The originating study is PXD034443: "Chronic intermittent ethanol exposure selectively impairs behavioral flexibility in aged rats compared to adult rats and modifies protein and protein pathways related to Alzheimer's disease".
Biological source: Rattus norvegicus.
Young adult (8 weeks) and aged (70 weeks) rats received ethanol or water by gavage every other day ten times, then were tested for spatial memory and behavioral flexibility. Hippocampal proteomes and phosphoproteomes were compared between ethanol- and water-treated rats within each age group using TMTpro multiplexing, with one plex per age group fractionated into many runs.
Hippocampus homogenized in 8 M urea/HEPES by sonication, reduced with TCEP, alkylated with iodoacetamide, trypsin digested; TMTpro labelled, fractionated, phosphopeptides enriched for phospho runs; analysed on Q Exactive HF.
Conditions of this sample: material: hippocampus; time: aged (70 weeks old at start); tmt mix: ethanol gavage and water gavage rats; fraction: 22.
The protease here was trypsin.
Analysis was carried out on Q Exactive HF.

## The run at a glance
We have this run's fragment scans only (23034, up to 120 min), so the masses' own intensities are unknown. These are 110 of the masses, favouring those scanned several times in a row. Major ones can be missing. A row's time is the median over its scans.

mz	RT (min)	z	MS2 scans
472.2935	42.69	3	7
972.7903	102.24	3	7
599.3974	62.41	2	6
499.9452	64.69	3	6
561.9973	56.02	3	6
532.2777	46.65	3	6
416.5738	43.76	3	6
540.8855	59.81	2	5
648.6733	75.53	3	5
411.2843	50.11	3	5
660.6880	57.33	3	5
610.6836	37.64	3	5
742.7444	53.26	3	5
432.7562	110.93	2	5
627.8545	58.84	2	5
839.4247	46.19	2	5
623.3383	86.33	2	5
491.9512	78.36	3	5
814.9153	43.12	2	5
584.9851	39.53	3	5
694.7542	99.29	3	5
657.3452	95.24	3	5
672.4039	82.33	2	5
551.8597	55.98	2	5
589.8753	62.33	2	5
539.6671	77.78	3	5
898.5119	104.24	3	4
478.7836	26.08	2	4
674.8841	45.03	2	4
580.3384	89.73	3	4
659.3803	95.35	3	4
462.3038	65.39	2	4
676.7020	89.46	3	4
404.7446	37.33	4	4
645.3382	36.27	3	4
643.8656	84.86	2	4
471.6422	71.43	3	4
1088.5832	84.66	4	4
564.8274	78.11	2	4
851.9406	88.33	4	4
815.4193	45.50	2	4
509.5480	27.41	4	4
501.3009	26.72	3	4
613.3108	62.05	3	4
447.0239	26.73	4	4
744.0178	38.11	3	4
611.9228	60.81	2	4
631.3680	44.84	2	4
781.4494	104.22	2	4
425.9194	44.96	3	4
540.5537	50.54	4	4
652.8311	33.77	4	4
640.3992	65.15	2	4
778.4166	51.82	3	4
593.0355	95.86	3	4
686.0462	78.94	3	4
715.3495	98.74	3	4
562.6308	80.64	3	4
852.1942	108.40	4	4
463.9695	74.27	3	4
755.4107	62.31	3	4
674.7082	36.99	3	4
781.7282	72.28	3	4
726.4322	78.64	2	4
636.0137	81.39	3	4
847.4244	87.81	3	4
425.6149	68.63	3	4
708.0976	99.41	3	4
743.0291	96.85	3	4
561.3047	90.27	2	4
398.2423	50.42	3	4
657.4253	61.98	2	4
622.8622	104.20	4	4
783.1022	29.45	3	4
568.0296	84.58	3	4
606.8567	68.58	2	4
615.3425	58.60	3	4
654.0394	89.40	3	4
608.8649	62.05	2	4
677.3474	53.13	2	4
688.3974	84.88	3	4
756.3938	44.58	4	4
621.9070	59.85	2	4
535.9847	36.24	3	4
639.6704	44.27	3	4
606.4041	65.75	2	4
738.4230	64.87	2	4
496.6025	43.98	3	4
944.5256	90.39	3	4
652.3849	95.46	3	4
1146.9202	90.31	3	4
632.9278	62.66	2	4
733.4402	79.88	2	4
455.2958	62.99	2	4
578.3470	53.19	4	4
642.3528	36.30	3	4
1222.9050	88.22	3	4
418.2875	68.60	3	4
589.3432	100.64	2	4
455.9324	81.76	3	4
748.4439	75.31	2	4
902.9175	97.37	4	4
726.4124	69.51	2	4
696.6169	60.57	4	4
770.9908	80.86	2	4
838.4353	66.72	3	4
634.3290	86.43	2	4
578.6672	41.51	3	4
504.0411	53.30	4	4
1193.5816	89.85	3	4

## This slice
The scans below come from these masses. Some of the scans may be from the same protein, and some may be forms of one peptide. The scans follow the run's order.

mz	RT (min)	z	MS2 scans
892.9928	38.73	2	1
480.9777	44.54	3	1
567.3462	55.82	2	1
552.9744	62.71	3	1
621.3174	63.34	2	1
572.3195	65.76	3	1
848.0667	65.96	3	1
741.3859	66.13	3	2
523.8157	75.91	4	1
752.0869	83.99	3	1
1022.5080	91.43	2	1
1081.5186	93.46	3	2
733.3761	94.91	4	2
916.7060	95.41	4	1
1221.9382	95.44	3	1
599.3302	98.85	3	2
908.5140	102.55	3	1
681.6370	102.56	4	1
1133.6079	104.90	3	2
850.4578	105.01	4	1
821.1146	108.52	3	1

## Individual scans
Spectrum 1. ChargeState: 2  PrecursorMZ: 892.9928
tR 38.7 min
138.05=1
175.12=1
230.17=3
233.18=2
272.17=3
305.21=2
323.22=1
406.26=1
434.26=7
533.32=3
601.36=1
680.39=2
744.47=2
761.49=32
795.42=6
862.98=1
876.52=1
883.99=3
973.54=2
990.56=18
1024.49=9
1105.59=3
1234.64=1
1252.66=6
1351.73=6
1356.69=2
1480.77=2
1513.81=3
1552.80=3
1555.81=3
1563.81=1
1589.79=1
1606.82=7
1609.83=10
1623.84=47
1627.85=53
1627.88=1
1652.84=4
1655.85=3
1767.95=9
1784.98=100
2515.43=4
Candidates, best first:
* [TMTpro]-EVFDNDGK[TMTpro]PR | very strong
Peak assignments:
  175.12 y1
  272.17 y2
  305.21 cleaved tag
  406.26 a1
  434.26 b1
  533.32 b2
  680.39 b3
  744.47 y4-NH3
  761.49 y4
  795.42 b4
  876.52 y5
  883.99 p-H2O++
  973.54 y6-NH3
  990.56 y6
  1024.49 b6
  1105.59 y7
  1252.66 y8
  1351.73 y9
  1513.81 b8
  1784.98 p

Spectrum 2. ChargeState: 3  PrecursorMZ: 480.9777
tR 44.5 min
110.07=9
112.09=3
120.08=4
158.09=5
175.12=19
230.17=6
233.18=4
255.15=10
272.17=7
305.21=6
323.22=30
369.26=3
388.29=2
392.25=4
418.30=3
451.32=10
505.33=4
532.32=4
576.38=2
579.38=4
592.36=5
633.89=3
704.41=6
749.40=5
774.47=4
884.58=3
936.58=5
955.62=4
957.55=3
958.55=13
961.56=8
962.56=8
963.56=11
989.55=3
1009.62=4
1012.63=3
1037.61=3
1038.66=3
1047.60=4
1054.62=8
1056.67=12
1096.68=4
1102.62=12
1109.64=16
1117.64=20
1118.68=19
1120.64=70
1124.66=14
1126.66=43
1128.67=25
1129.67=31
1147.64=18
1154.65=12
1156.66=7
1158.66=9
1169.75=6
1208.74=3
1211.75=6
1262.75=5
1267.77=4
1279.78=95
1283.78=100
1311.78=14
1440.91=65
Candidates, best first:
* [TMTpro]-K[TMTpro]FATLPR | strong
Peak assignments:
  112.09 immonium R-NH3
  120.08 immonium F
  158.09 y1-NH3
  175.12 y1
  255.15 y2-NH3
  272.17 y2
  305.21 cleaved tag
  369.26 b1++
  576.38 b5-H2O++
  704.41 y6
  884.58 b2
  955.62 b3
  1038.66 b4-H2O
  1056.67 b4
  1169.75 b5
  1440.91 p

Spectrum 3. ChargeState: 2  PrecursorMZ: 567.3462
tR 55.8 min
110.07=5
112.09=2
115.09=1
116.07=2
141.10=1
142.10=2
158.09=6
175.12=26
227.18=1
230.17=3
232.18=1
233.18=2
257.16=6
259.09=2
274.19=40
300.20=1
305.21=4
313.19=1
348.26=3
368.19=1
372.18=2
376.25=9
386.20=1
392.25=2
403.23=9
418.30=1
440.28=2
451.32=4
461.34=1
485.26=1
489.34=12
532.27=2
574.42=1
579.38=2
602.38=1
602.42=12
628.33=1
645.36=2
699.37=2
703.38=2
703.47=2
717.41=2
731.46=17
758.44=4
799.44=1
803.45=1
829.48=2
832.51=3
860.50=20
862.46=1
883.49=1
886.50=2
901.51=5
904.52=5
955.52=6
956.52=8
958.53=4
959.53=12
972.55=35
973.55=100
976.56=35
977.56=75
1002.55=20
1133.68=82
Candidates, best first:
* [TMTpro]-ALLEEVR | very strong
Peak assignments:
  112.09 immonium R-NH3
  158.09 y1-NH3
  175.12 y1
  257.16 y2-NH3
  274.19 y2
  305.21 cleaved tag
  348.26 a1
  372.18 int LEE
  376.25 b1
  386.20 y3-NH3
  403.23 y3
  461.34 a2
  485.26 int LLEE
  489.34 b2
  532.27 y4
  574.42 a3
  602.42 b3
  628.33 y5-NH3
  645.36 y5
  703.47 a4
  731.46 b4
  758.44 y6
  832.51 a5
  860.50 b5
  1133.68 p

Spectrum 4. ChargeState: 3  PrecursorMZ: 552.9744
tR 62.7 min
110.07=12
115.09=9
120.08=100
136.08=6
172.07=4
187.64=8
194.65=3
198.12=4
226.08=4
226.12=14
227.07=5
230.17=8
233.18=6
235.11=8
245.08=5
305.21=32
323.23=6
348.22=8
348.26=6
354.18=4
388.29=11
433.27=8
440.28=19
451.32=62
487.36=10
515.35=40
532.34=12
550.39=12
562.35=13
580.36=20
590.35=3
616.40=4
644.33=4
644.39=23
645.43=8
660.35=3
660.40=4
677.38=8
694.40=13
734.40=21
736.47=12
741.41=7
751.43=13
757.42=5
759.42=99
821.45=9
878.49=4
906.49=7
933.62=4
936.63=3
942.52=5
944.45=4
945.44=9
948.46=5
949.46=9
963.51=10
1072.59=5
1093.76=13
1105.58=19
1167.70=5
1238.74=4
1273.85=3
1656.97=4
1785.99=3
Candidates, best first:
* [TMTpro]-PLEDFGNEK[TMTpro] | very strong
Peak assignments:
  120.08 immonium F
  172.07 int GN
  227.07 int ED-H2O
  245.08 int ED
  305.21 cleaved tag
  451.32 y1
  487.36 a2
  515.35 b2
  562.35 y2-H2O
  580.36 y2
  616.40 a3
  644.39 b3
  677.38 y3-NH3
  694.40 y3
  734.40 y4-NH3
  741.41 b4-H2O
  751.43 y4
  759.42 b4
  878.49 a5
  906.49 b5
  963.51 b6

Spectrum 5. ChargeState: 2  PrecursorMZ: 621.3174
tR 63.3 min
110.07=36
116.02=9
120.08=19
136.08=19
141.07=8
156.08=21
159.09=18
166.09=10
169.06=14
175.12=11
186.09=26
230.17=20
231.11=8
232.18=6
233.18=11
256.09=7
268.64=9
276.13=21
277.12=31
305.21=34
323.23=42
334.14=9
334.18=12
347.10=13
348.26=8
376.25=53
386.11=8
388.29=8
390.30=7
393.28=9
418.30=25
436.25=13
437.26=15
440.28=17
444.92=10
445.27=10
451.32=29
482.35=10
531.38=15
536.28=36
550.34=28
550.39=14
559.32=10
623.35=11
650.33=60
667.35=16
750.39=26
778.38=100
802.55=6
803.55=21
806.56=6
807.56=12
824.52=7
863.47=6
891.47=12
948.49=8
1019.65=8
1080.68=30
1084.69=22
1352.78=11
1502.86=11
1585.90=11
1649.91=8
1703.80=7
Candidates, best first:
* [TMTpro]-AC[Carbamidomethyl]NQLGQF | very strong
Peak assignments:
  120.08 immonium F
  166.09 y1
  276.13 y2-H2O
  277.12 y2-NH3
  305.21 cleaved tag
  334.14 y3-NH3
  348.26 a1
  376.25 b1
  536.28 b2
  650.33 b3
  750.39 a4
  778.38 b4
  863.47 a5
  891.47 b5
  948.49 b6

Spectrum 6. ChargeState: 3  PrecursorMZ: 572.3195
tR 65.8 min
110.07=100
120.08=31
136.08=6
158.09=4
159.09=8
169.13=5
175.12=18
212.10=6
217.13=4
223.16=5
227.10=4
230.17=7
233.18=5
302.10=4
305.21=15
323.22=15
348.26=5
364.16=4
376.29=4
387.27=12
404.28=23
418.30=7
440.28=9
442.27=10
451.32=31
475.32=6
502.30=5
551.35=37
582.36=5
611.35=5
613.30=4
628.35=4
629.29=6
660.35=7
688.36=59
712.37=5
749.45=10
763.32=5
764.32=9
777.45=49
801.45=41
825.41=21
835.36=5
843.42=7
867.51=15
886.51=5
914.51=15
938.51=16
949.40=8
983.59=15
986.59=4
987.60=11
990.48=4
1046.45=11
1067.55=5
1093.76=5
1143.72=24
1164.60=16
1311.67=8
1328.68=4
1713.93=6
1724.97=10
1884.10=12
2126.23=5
Candidates, best first:
* [TMTpro]-VFPEHIGEDVLR | very strong
Peak assignments:
  110.07 immonium H
  120.08 immonium F
  158.09 y1-NH3
  175.12 y1
  227.10 int PE
  302.10 int GED
  305.21 cleaved tag
  364.16 int PEH
  376.29 a1
  387.27 y3
  404.28 b1
  502.30 y4
  551.35 b2
  688.36 y6
  749.45 a4
  777.45 b4
  801.45 y7
  886.51 a5
  914.51 b5
  938.51 y8
  1067.55 y9
  1164.60 y10
  1311.67 y11
  1328.68 b9

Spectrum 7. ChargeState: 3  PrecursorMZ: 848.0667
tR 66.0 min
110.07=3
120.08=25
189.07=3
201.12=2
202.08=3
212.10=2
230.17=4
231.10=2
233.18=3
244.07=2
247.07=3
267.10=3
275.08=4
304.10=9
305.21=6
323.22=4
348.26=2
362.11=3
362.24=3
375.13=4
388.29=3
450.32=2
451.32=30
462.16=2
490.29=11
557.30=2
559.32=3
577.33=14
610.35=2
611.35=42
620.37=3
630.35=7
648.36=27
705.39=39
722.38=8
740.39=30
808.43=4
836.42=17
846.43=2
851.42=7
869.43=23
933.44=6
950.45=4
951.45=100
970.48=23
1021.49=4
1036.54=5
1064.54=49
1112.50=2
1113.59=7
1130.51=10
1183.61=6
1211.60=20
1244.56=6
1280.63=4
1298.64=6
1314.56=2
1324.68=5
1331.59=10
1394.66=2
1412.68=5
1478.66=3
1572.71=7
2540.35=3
Candidates, best first:
* [TMTpro]-GQSAGMDLFSNC[Carbamidomethyl]TEEC[Carbamidomethyl]K[TMTpro] | very strong
Peak assignments:
  120.08 immonium F
  189.07 int GM
  202.08 int SN
  231.10 int TE
  247.07 int MD
  275.08 int NC[Carbamidomethyl]
  304.10 int GMD
  305.21 cleaved tag
  362.11 int SNC[Carbamidomethyl]
  362.24 b1
  375.13 int AGMD
  451.32 y1
  490.29 b2
  559.32 b3-H2O
  577.33 b3
  611.35 y2
  620.37 a4
  630.35 b4-H2O
  648.36 b4
  705.39 b5
  722.38 y3-H2O
  740.39 y3
  808.43 a6
  836.42 b6
  851.42 y4-H2O
  869.43 y4
  933.44 b7-H2O
  951.45 b7
  970.48 y5
  1036.54 a8
  1064.54 b8
  1112.50 y6-H2O
  1130.51 y6
  1183.61 a9
  1211.60 b9
  1244.56 y7
  1280.63 b10-H2O
  1298.64 b10
  1314.56 y8-NH3
  1331.59 y8
  1394.66 b11-H2O
  1412.68 b11
  1478.66 y9
  1572.71 b12

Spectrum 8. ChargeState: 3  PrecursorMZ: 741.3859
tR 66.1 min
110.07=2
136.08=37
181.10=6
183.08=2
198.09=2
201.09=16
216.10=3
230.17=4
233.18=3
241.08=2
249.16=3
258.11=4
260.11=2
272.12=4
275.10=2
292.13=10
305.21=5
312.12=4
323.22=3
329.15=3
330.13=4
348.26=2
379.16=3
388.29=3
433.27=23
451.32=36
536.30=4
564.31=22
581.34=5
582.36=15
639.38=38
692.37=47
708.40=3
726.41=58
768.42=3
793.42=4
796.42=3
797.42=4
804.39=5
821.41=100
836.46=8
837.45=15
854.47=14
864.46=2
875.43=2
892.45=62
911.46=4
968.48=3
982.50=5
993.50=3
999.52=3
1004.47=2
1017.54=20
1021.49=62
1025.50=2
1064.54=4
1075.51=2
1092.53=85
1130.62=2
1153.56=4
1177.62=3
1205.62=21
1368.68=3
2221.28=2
Candidates, best first:
* [TMTpro]-QMQEAEAIYQSGMK[TMTpro] | very strong
Peak assignments:
  136.08 immonium Y
  183.08 int EA-H2O
  198.09 int QS-H2O
  201.09 int EA
  216.10 int QS
  258.11 int QE
  260.11 int MQ
  272.12 int AEA
  292.13 int YQ
  305.21 cleaved tag
  312.12 int EAE-H2O
  329.15 int QEA
  330.13 int EAE
  379.16 int YQS
  433.27 b1
  451.32 y1
  564.31 b2
  582.36 y2
  639.38 y3
  692.37 b3
  708.40 y4-H2O
  726.41 y4
  793.42 a4
  804.39 b4-NH3
  821.41 b4
  836.46 y5-H2O
  837.45 y5-NH3
  854.47 y5
  864.46 a5
  875.43 b5-NH3
  892.45 b5
  993.50 a6
  999.52 y6-H2O
  1004.47 b6-NH3
  1017.54 y6
  1021.49 b6
  1064.54 a7
  1075.51 b7-NH3
  1092.53 b7
  1130.62 y7
  1177.62 a8
  1205.62 b8
  1368.68 b9

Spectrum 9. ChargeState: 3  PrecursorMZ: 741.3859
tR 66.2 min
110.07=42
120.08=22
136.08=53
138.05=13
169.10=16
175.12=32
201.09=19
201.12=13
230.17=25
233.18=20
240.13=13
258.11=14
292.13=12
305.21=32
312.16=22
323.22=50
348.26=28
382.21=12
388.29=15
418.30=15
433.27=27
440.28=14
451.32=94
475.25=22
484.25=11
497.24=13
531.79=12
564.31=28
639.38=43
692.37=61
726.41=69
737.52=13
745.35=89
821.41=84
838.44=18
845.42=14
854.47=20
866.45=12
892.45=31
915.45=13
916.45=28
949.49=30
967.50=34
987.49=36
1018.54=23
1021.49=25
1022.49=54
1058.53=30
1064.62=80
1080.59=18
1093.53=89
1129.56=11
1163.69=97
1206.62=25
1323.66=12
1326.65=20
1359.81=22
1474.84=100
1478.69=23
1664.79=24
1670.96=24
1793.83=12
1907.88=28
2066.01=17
Same precursor as scan 8 and at about the same time. The peaks in common include that scan's b3, b4, b5, b6, y1, y3, y4 and y5.
Candidates, best first:
* [TMTpro]-QMQEAEAIYQSGMK[TMTpro] | very strong
Peak assignments:
  136.08 immonium Y
  305.21 cleaved tag
  433.27 b1
  451.32 y1
  564.31 b2
  639.38 y3
  692.37 b3
  726.41 y4
  821.41 b4
  854.47 y5
  892.45 b5
  1021.49 b6

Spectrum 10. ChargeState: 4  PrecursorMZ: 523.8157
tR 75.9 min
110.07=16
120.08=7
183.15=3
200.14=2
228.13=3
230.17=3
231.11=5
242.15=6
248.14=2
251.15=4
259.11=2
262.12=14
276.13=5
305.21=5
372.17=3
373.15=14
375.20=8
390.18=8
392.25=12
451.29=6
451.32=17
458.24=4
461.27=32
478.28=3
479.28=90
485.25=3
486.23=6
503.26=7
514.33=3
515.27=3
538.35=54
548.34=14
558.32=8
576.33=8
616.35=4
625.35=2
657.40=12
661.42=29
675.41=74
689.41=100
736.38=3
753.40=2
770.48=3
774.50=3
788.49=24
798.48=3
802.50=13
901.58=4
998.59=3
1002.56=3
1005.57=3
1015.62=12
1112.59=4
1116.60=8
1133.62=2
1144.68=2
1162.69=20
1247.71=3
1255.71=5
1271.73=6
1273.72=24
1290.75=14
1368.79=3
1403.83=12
Candidates, best first:
* [TMTpro]-SSPLIQFNLLHSK[TMTpro] | very strong
Peak assignments:
  110.07 immonium H
  120.08 immonium F
  200.14 int NL-CO
  228.13 int NL
  242.15 int IQ
  248.14 int QF-CO
  251.15 int LH
  262.12 int FN
  276.13 int QF
  305.21 cleaved tag
  375.20 int FNL
  390.18 int QFN
  392.25 b1
  451.32 y1
  461.27 b2-H2O
  478.28 int NLLH
  479.28 b2
  503.26 int IQFN
  538.35 y2
  548.34 a3
  558.32 b3-H2O
  576.33 b3
  657.40 y3-H2O
  661.42 a4
  675.41 y3
  689.41 b4
  770.48 y4-H2O
  774.50 a5
  788.49 y4
  798.48 y11-H2O++
  802.50 b5
  901.58 y5
  998.59 y6-NH3
  1015.62 y6
  1144.68 y7-H2O
  1162.69 y7
  1273.72 y8-NH3
  1290.75 y8
  1403.83 y9

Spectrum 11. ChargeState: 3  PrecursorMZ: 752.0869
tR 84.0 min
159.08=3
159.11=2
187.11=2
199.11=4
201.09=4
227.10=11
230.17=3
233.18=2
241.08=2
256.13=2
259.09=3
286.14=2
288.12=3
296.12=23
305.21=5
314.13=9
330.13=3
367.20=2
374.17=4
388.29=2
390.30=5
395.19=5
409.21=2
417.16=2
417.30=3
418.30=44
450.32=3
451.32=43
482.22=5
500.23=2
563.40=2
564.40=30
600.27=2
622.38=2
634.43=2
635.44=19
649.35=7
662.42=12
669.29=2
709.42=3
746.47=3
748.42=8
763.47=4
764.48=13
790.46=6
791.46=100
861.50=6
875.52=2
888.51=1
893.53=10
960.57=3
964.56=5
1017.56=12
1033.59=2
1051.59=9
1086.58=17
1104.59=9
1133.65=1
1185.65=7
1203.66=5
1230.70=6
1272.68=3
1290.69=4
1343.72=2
Candidates, best first:
* [TMTpro]-IPFEPESVSAEEALK[TMTpro] | very strong
Peak assignments:
  159.08 int SA
  159.11 int SV-CO
  187.11 int SV
  199.11 int EP-CO
  201.09 int AE
  227.10 int EP
  241.08 int EE-H2O
  259.09 int EE
  288.12 int SAE
  296.12 int PES-H2O
  305.21 cleaved tag
  314.13 int PES
  330.13 int AEE
  374.17 int PFE
  390.30 a1
  417.16 int SAEE
  418.30 b1
  451.32 y1
  500.23 int PESVS
  564.40 y2
  600.27 int PFEPE
  635.44 y3
  662.42 b3
  746.47 y4-H2O
  763.47 a4
  764.48 y4
  791.46 b4
  875.52 y5-H2O
  888.51 b5
  893.53 y5
  964.56 y6
  1017.56 b6
  1033.59 y7-H2O
  1051.59 y7
  1086.58 b7-H2O
  1104.59 b7
  1185.65 b8-H2O
  1203.66 b8
  1272.68 b9-H2O
  1290.69 b9
  1343.72 b10-H2O

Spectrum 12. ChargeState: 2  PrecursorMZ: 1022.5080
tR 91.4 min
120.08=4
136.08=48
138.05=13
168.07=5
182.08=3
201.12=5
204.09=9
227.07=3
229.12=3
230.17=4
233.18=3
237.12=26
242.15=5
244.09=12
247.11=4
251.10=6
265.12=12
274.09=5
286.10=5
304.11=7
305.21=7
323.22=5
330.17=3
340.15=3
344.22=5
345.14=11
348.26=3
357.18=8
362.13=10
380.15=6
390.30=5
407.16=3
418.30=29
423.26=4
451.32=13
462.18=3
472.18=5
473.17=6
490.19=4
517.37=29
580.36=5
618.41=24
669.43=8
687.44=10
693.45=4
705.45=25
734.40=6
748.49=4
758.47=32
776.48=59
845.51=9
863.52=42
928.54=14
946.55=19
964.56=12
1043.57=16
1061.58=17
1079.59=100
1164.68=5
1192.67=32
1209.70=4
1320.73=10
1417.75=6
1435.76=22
Candidates, best first:
* [TMTpro]-IVTSASTDLQDYTYY | very strong
Peak assignments:
  136.08 immonium Y
  182.08 y1
  201.12 int VT
  229.12 int DL
  237.12 int YT-CO
  242.15 int LQ
  244.09 int QD
  247.11 int YT-H2O
  265.12 int YT
  286.10 int STD-H2O
  304.11 int STD
  305.21 cleaved tag
  330.17 int TDL
  345.14 y2
  357.18 int DLQ
  362.13 int DYT-H2O
  380.15 int DYT
  390.30 a1
  407.16 int QDY
  418.30 b1
  517.37 b2
  618.41 b3
  687.44 b4-H2O
  705.45 b4
  748.49 a5
  758.47 b5-H2O
  776.48 b5
  845.51 b6-H2O
  863.52 b6
  946.55 b7-H2O
  964.56 b7
  1061.58 b8-H2O
  1079.59 b8
  1164.68 a9
  1192.67 b9
  1320.73 b10
  1417.75 b11-H2O
  1435.76 b11

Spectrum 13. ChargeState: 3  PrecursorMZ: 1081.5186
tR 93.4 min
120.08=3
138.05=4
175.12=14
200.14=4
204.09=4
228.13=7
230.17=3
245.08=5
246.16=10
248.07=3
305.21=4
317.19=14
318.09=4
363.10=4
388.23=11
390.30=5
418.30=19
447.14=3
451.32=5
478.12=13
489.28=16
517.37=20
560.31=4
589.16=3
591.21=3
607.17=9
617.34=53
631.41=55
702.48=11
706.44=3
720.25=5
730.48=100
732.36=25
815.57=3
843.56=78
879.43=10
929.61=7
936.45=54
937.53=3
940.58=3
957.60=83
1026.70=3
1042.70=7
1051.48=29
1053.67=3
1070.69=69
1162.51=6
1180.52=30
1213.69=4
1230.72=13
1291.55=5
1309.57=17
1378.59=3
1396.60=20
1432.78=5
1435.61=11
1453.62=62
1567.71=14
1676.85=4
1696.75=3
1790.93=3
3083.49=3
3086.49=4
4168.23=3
Candidates, best first:
* [TMTpro]-LVNVLNIC[Carbamidomethyl]SDDELGSEEDGFDGATAAAR | very strong
Peak assignments:
  120.08 immonium F
  175.12 y1
  200.14 int LN-CO
  228.13 int LN
  245.08 int DE
  246.16 y2
  248.07 int C[Carbamidomethyl]S
  305.21 cleaved tag
  317.19 y3
  318.09 int SDD
  363.10 int C[Carbamidomethyl]SD
  388.23 y4
  390.30 a1
  418.30 b1
  447.14 int SDDE
  478.12 int C[Carbamidomethyl]SDD
  489.28 y5
  517.37 b2
  560.31 y6
  617.34 y7
  631.41 b3
  702.48 a4
  730.48 b4
  732.36 y8
  815.57 a5
  843.56 b5
  879.43 y9
  929.61 a6
  936.45 y10
  940.58 b6-NH3
  957.60 b6
  1042.70 a7
  1051.48 y11
  1053.67 b7-NH3
  1070.69 b7
  1162.51 y12-H2O
  1180.52 y12
  1213.69 b8-NH3
  1230.72 b8
  1291.55 y13-H2O
  1309.57 y13
  1378.59 y14-H2O
  1396.60 y14
  1432.78 b10
  1435.61 y15-H2O
  1453.62 y15
  1676.85 b12

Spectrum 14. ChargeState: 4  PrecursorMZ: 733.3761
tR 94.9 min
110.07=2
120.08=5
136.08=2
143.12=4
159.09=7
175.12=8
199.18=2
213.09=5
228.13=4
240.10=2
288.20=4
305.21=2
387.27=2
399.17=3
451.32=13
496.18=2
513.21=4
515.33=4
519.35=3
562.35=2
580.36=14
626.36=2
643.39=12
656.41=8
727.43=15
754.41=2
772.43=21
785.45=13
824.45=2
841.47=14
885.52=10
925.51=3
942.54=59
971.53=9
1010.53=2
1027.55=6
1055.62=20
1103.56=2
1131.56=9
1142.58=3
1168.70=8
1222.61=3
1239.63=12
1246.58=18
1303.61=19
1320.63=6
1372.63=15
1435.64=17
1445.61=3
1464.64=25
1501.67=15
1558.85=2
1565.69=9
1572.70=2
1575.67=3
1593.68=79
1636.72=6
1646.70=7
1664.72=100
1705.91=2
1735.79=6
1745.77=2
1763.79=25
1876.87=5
Candidates, best first:
* [TMTpro]-TLHEWC[Carbamidomethyl]DGC[Carbamidomethyl]EAVLLGIEQQVLR | very strong
Peak assignments:
  110.07 immonium H
  159.09 immonium W
  175.12 y1
  288.20 y2
  305.21 cleaved tag
  387.27 y3
  515.33 y4
  519.35 b2
  626.36 y5-NH3
  643.39 y5
  656.41 b3
  754.41 y6-H2O
  772.43 y6
  785.45 b4
  885.52 y7
  925.51 y8-NH3
  942.54 y8
  971.53 b5
  1055.62 y9
  1103.56 a6
  1131.56 b6
  1168.70 y10
  1246.58 b7
  1303.61 b8
  1445.61 b9-H2O

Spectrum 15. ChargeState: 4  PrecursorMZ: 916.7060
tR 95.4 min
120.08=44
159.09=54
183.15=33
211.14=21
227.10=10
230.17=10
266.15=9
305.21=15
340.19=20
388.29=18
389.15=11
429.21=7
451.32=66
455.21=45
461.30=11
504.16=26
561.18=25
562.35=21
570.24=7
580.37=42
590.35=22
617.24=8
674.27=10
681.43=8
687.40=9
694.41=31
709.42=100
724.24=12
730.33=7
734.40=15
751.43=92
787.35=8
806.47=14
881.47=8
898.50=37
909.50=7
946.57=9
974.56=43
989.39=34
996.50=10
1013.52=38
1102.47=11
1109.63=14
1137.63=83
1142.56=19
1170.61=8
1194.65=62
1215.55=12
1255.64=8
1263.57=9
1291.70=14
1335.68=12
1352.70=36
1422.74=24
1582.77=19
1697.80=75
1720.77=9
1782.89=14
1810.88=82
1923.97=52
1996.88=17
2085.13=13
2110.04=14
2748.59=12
Against scan 4, this peptide measures about 2006.89 Da heavier. The peaks in common include that scan's y1, y3 and y4.
Candidates, best first:
* FK[TMTpro]EPPAYGPMC[Carbamidomethyl]DILWSDPLEDFGNEK[TMTpro] | very strong
Peak assignments:
  120.08 immonium F
  159.09 immonium W
  183.15 int PL-CO
  211.14 int PL
  227.10 int EP
  266.15 int PPA
  305.21 cleaved tag
  340.19 int PLE
  389.15 int C[Carbamidomethyl]DI
  429.21 int PPAY
  451.32 y1
  455.21 int DPLE
  504.16 int PMC[Carbamidomethyl]D
  562.35 y2-H2O
  617.24 int PMC[Carbamidomethyl]DI
  681.43 a3
  694.41 y3
  709.42 b3
  730.33 int PMC[Carbamidomethyl]DIL
  734.40 y4-NH3
  751.43 y4
  806.47 b4
  881.47 y5-NH3
  898.50 y5
  946.57 a6
  974.56 b6
  996.50 y6-NH3
  1013.52 y6
  1109.63 a7
  1137.63 b7
  1142.56 y7
  1194.65 b8
  1255.64 y8
  1291.70 b9
  1335.68 y9-NH3
  1352.70 y9
  1422.74 b10
  1582.77 b11
  1697.80 b12
  1782.89 a13
  1810.88 b13
  1923.97 b14
  2110.04 b15

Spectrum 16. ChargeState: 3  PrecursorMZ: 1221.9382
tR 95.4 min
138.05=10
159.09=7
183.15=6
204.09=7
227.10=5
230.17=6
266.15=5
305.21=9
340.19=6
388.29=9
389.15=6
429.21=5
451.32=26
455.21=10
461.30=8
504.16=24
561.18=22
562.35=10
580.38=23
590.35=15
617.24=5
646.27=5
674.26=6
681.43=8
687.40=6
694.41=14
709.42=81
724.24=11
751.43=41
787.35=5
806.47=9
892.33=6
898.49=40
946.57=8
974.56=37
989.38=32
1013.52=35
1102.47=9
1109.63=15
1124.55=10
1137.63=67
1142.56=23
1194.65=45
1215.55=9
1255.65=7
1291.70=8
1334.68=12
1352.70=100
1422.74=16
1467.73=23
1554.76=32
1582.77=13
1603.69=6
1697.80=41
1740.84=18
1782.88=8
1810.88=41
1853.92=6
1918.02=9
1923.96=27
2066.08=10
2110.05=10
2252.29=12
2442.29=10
The same neutral mass as scan 15, at another charge and at about the same time. Shared peaks include scan 15's y1, y3, y4, y5, y6, y7, y8 and y9.
Candidates, best first:
* FK[TMTpro]EPPAYGPMC[Carbamidomethyl]DILWSDPLEDFGNEK[TMTpro] | very strong
Peak assignments:
  159.09 immonium W
  227.10 int EP
  266.15 int PPA
  305.21 cleaved tag
  340.19 int PLE
  389.15 int C[Carbamidomethyl]DI
  429.21 int PPAY
  451.32 y1
  455.21 int DPLE
  504.16 int PMC[Carbamidomethyl]D
  562.35 y2-H2O
  580.38 b2
  617.24 int PMC[Carbamidomethyl]DI
  681.43 a3
  694.41 y3
  709.42 b3
  751.43 y4
  806.47 b4
  898.49 y5
  946.57 a6
  974.56 b6
  1013.52 y6
  1109.63 a7
  1124.55 y7-H2O
  1137.63 b7
  1142.56 y7
  1194.65 b8
  1255.65 y8
  1291.70 b9
  1334.68 y9-H2O
  1352.70 y9
  1422.74 b10
  1467.73 y10
  1554.76 y11
  1582.77 b11
  1697.80 b12
  1740.84 y12
  1782.88 a13
  1810.88 b13
  1853.92 y13
  1923.96 b14
  2110.05 b15

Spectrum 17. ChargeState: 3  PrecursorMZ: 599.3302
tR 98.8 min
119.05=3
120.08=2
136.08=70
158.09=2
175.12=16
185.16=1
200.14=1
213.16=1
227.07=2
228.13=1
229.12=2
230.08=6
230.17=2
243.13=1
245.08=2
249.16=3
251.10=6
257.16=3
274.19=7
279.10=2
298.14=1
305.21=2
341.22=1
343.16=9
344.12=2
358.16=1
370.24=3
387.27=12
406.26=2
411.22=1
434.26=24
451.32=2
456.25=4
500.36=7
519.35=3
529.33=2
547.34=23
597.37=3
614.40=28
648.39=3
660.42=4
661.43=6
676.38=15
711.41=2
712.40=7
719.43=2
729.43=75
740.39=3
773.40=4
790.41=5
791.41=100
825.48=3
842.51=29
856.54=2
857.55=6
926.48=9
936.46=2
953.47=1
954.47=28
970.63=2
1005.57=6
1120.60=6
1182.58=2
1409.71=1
Candidates, best first:
* [TMTpro]-ELEDYIDNLLVR | very strong
Peak assignments:
  136.08 immonium Y
  158.09 y1-NH3
  175.12 y1
  185.16 int LV-CO
  200.14 int NL-CO
  213.16 int LV
  227.07 int ED-H2O
  228.13 int NL
  229.12 int ID
  230.08 int DN
  243.13 int LE
  245.08 int ED
  251.10 int DY-CO
  257.16 y2-NH3
  274.19 y2
  279.10 int DY
  305.21 cleaved tag
  341.22 int NLL
  343.16 int IDN
  358.16 int LED
  370.24 y3-NH3
  387.27 y3
  406.26 a1
  434.26 b1
  456.25 int IDNL
  500.36 y4
  519.35 a2
  529.33 b2-H2O
  547.34 b2
  597.37 y5-NH3
  614.40 y5
  648.39 a3
  676.38 b3
  711.41 y6-H2O
  712.40 y6-NH3
  729.43 y6
  773.40 b4-H2O
  791.41 b4
  825.48 y7-NH3
  842.51 y7
  926.48 a5
  936.46 b5-H2O
  954.47 b5
  1005.57 y8
  1120.60 y9
  1182.58 b7
  1409.71 b9

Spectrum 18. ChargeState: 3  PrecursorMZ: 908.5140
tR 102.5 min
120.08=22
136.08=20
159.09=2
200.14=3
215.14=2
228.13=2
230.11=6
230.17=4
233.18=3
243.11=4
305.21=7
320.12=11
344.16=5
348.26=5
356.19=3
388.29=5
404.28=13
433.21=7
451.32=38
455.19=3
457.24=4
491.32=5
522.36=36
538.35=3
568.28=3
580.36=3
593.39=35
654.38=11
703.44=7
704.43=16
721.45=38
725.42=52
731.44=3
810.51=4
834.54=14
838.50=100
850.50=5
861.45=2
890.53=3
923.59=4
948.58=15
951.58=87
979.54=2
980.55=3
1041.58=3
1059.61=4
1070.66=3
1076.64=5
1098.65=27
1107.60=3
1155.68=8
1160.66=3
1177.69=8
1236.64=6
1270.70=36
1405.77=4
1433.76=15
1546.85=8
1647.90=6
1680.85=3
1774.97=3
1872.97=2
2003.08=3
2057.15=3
Candidates, best first:
* [TMTpro]-VSYALLFGDYLTQNIQAAK[TMTpro] | very strong
Peak assignments:
  120.08 immonium F
  136.08 immonium Y
  200.14 int NI-CO
  215.14 int LT
  228.13 int NI
  230.11 int TQ
  243.11 int QN
  305.21 cleaved tag
  320.12 int FGD
  344.16 int TQN
  356.19 int QNI
  404.28 b1
  433.21 int LFGD
  451.32 y1
  457.24 int LTQN
  491.32 b2
  522.36 y2
  593.39 y3
  654.38 b3
  703.44 y4-H2O
  704.43 y4-NH3
  721.45 y4
  725.42 b4
  810.51 a5
  834.54 y5
  838.50 b5
  923.59 a6
  948.58 y6
  951.58 b6
  1059.61 y7-NH3
  1070.66 a7
  1076.64 y7
  1098.65 b7
  1155.68 b8
  1160.66 y8-NH3
  1177.69 y8
  1270.70 b9
  1405.77 a10
  1433.76 b10
  1546.85 b11
  1647.90 b12
  1872.97 b14-NH3
  2003.08 b15

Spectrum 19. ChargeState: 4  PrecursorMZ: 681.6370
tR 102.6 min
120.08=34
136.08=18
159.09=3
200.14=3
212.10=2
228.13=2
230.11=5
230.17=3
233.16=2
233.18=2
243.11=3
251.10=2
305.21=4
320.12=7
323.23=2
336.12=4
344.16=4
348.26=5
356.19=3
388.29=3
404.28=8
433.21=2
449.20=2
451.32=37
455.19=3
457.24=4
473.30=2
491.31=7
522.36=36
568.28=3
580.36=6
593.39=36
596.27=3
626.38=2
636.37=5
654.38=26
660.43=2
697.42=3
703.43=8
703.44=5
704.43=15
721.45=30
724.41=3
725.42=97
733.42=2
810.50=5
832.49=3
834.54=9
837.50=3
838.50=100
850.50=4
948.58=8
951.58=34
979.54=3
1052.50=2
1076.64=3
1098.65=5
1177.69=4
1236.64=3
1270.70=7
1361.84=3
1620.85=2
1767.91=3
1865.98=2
Same neutral mass as scan 18, at another charge and at about the same time. Recurring here: scan 18's y1, y2, y3, y4, y5, y6, y7 and y8.
Candidates, best first:
* [TMTpro]-VSYALLFGDYLTQNIQAAK[TMTpro] | very strong
Peak assignments:
  120.08 immonium F
  136.08 immonium Y
  200.14 int NI-CO
  212.10 int TQ-H2O
  228.13 int NI
  230.11 int TQ
  243.11 int QN
  251.10 int SY
  305.21 cleaved tag
  320.12 int FGD
  336.12 int GDY
  344.16 int TQN
  356.19 int QNI
  404.28 b1
  433.21 int LFGD
  449.20 int GDYL
  451.32 y1
  457.24 int LTQN
  473.30 b2-H2O
  491.31 b2
  522.36 y2
  593.39 y3
  626.38 a3
  636.37 b3-H2O
  654.38 b3
  697.42 a4
  703.44 y4-H2O
  704.43 y4-NH3
  721.45 y4
  725.42 b4
  810.50 a5
  834.54 y5
  838.50 b5
  948.58 y6
  951.58 b6
  1076.64 y7
  1098.65 b7
  1177.69 y8
  1270.70 b9

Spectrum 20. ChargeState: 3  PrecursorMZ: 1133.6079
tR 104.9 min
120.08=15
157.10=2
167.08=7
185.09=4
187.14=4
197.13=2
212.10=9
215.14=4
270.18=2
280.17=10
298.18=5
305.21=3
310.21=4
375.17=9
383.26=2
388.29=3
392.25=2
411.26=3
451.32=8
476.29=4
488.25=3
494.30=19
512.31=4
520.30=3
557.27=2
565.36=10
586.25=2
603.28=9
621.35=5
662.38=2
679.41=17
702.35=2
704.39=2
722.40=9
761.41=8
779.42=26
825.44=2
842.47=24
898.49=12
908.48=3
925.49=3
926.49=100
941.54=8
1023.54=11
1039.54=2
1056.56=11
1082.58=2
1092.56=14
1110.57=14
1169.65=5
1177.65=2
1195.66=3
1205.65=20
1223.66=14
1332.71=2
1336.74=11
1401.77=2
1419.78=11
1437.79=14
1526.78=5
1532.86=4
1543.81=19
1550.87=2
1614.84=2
Candidates, best first:
* [TMTpro]-SQTTGFPSLITIFSAPNYLDVYNNK[TMTpro] | very strong
Peak assignments:
  120.08 immonium F
  157.10 int PS-CO
  167.08 int PS-H2O
  185.09 int PS
  187.14 int IT-CO
  197.13 int IT-H2O
  212.10 int PN
  215.14 int IT
  280.17 int PSL-H2O
  298.18 int PSL
  305.21 cleaved tag
  375.17 int PNY
  392.25 b1
  411.26 int PSLI
  451.32 y1
  488.25 int PNYL
  512.31 int PSLIT
  520.30 b2
  565.36 y2
  603.28 int PNYLD
  621.35 b3
  662.38 y3-NH3
  679.41 y3
  702.35 int PNYLDV
  704.39 b4-H2O
  722.40 b4
  761.41 b5-H2O
  779.42 b5
  825.44 y4-NH3
  842.47 y4
  898.49 a6
  908.48 b6-H2O
  926.49 b6
  941.54 y5
  1023.54 b7
  1039.54 y6-NH3
  1056.56 y6
  1082.58 a8
  1092.56 b8-H2O
  1110.57 b8
  1169.65 y7
  1195.66 a9
  1205.65 b9-H2O
  1223.66 b9
  1332.71 y8
  1336.74 b10
  1419.78 b11-H2O
  1437.79 b11
  1526.78 y10-NH3
  1532.86 b12-H2O
  1543.81 y10
  1550.87 b12
  1614.84 y11

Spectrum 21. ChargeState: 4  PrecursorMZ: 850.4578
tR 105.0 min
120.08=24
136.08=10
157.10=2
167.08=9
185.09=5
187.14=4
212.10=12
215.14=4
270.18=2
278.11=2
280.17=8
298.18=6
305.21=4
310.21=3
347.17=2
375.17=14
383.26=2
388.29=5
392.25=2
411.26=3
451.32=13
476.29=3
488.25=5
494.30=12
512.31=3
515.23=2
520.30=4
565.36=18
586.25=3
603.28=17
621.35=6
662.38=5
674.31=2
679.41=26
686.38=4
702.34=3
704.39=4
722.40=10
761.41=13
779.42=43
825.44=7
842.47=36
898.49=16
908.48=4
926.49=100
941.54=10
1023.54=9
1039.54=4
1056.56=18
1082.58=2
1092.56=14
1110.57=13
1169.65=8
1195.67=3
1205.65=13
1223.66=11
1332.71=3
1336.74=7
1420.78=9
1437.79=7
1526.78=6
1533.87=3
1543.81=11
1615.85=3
The same neutral mass as scan 20, in a different charge state and at about the same time. The peaks in common include scan 20's y2, y3, y4, y5, y6, y7, y8 and y10.
Candidates, best first:
* [TMTpro]-SQTTGFPSLITIFSAPNYLDVYNNK[TMTpro] | very strong
Peak assignments:
  120.08 immonium F
  136.08 immonium Y
  157.10 int PS-CO
  167.08 int PS-H2O
  185.09 int PS
  187.14 int IT-CO
  212.10 int PN
  215.14 int IT
  278.11 int NY
  280.17 int PSL-H2O
  298.18 int PSL
  305.21 cleaved tag
  375.17 int PNY
  392.25 b1
  411.26 int PSLI
  451.32 y1
  488.25 int PNYL
  512.31 int PSLIT
  520.30 b2
  565.36 y2
  603.28 int PNYLD
  621.35 b3
  662.38 y3-NH3
  679.41 y3
  702.34 int PNYLDV
  704.39 b4-H2O
  722.40 b4
  761.41 b5-H2O
  779.42 b5
  825.44 y4-NH3
  842.47 y4
  898.49 a6
  908.48 b6-H2O
  926.49 b6
  941.54 y5
  1023.54 b7
  1039.54 y6-NH3
  1056.56 y6
  1082.58 a8
  1092.56 b8-H2O
  1110.57 b8
  1169.65 y7
  1195.67 a9
  1205.65 b9-H2O
  1223.66 b9
  1332.71 y8
  1336.74 b10
  1437.79 b11
  1526.78 y10-NH3
  1543.81 y10

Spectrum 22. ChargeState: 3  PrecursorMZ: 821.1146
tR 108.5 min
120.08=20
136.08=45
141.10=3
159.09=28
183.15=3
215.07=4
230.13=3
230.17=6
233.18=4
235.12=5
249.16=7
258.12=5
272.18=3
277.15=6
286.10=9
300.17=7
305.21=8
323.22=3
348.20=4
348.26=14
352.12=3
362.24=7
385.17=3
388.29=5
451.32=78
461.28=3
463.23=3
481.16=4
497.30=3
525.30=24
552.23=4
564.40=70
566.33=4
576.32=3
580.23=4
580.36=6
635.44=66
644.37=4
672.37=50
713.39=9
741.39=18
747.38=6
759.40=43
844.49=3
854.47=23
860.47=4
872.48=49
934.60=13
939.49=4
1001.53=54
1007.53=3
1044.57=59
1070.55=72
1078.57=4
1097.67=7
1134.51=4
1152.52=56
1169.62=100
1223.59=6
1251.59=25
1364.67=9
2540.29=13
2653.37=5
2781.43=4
Candidates, best first:
* [TMTpro]-GYFSIEC[Trioxidation]VLYLWALK[TMTpro] | strong
Peak assignments:
  120.08 immonium F
  136.08 immonium Y
  159.09 immonium W
  230.13 int WA-CO
  249.16 int LY-CO
  258.12 int WA
  272.18 int LW-CO
  277.15 int LY
  300.17 int LW
  305.21 cleaved tag
  362.24 b1
  451.32 y1
  463.23 int YLW
  481.16 int SIEC[Trioxidation]
  497.30 a2
  525.30 b2
  564.40 y2
  576.32 int LYLW
  635.44 y3
  644.37 a3
  672.37 b3
  741.39 b4-H2O
  759.40 b4
  844.49 a5
  854.47 b5-H2O
  872.48 b5
  934.60 y5
  1001.53 b6
  1097.67 y6
  1134.51 b7-H2O
  1152.52 b7
  1223.59 a8
  1251.59 b8
  1364.67 b9

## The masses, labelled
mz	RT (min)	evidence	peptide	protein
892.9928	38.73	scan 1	[TMTpro]-EVFDNDGK[TMTpro]PR	Ppp3ca
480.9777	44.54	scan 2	[TMTpro]-K[TMTpro]FATLPR	Rab11fip2
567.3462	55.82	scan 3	[TMTpro]-ALLEEVR	Kifbp
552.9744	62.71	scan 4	[TMTpro]-PLEDFGNEK[TMTpro]	Ppp3ca
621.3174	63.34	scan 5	[TMTpro]-AC[Carbamidomethyl]NQLGQF	Ap2a2
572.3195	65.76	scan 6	[TMTpro]-VFPEHIGEDVLR	Kifbp
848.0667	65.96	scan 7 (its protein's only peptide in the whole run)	[TMTpro]-GQSAGMDLFSNC[Carbamidomethyl]TEEC[Carbamidomethyl]K[TMTpro]	Pcdh10 (rests on one peptide)
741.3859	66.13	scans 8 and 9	[TMTpro]-QMQEAEAIYQSGMK[TMTpro]	Sel1l
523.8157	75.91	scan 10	[TMTpro]-SSPLIQFNLLHSK[TMTpro]	Ap2a2
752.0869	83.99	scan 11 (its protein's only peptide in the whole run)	[TMTpro]-IPFEPESVSAEEALK[TMTpro]	a variant or close relative of Elp1 (rests on one peptide)
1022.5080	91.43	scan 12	[TMTpro]-IVTSASTDLQDYTYY	Ap2a2
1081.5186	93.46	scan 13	[TMTpro]-LVNVLNIC[Carbamidomethyl]SDDELGSEEDGFDGATAAAR	Ppp3ca
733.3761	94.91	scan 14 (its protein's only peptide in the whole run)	[TMTpro]-TLHEWC[Carbamidomethyl]DGC[Carbamidomethyl]EAVLLGIEQQVLR	Cops7b (rests on one peptide)
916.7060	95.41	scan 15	FK[TMTpro]EPPAYGPMC[Carbamidomethyl]DILWSDPLEDFGNEK[TMTpro]	Ppp3ca
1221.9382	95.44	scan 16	FK[TMTpro]EPPAYGPMC[Carbamidomethyl]DILWSDPLEDFGNEK[TMTpro]	Ppp3ca
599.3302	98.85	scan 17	[TMTpro]-ELEDYIDNLLVR	Rab11fip2
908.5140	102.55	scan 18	[TMTpro]-VSYALLFGDYLTQNIQAAK[TMTpro]	Sel1l
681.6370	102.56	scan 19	[TMTpro]-VSYALLFGDYLTQNIQAAK[TMTpro]	Sel1l
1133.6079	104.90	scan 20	[TMTpro]-SQTTGFPSLITIFSAPNYLDVYNNK[TMTpro]	Ppp3ca (or a close relative)
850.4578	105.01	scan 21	[TMTpro]-SQTTGFPSLITIFSAPNYLDVYNNK[TMTpro]	Ppp3ca (or a close relative)
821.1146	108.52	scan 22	[TMTpro]-GYFSIEC[Trioxidation]VLYLWALK[TMTpro]	Ppp3ca

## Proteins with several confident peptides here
- Scans 1, 4, 13, 15, 16, 20, 21 and 22: 6 peptides of Protein phosphatase 3 catalytic subunit alpha (Ppp3ca, P63329). These scans cover residues 33-42, 123-137, 218-243, 294-318 and 365-392 of its 521 residues. 1 of the peptides could also come from a close relative.
- Scans 2 and 17: 2 peptides of Rab11 family-interacting protein 2 (Rab11fip2, A0A8I6A8W0). These scans cover residues 314-320 and 476-487 of its 557 residues.
- Scans 3 and 6: 2 peptides of KIF-binding protein (Kifbp, Q4G074). These scans cover residues 41-47 and 526-537 of its 617 residues.
- Scans 5, 10 and 12: 3 peptides of AP-2 complex subunit alpha-2 (Ap2a2, P18484). These scans cover residues 236-250, 329-336 and 516-528 of its 938 residues.
- Scans 8, 9, 18 and 19: 2 peptides of Protein sel-1 homolog 1 (Sel1l, Q80Z70). These scans cover residues 179-192 and 225-243 of its 794 residues.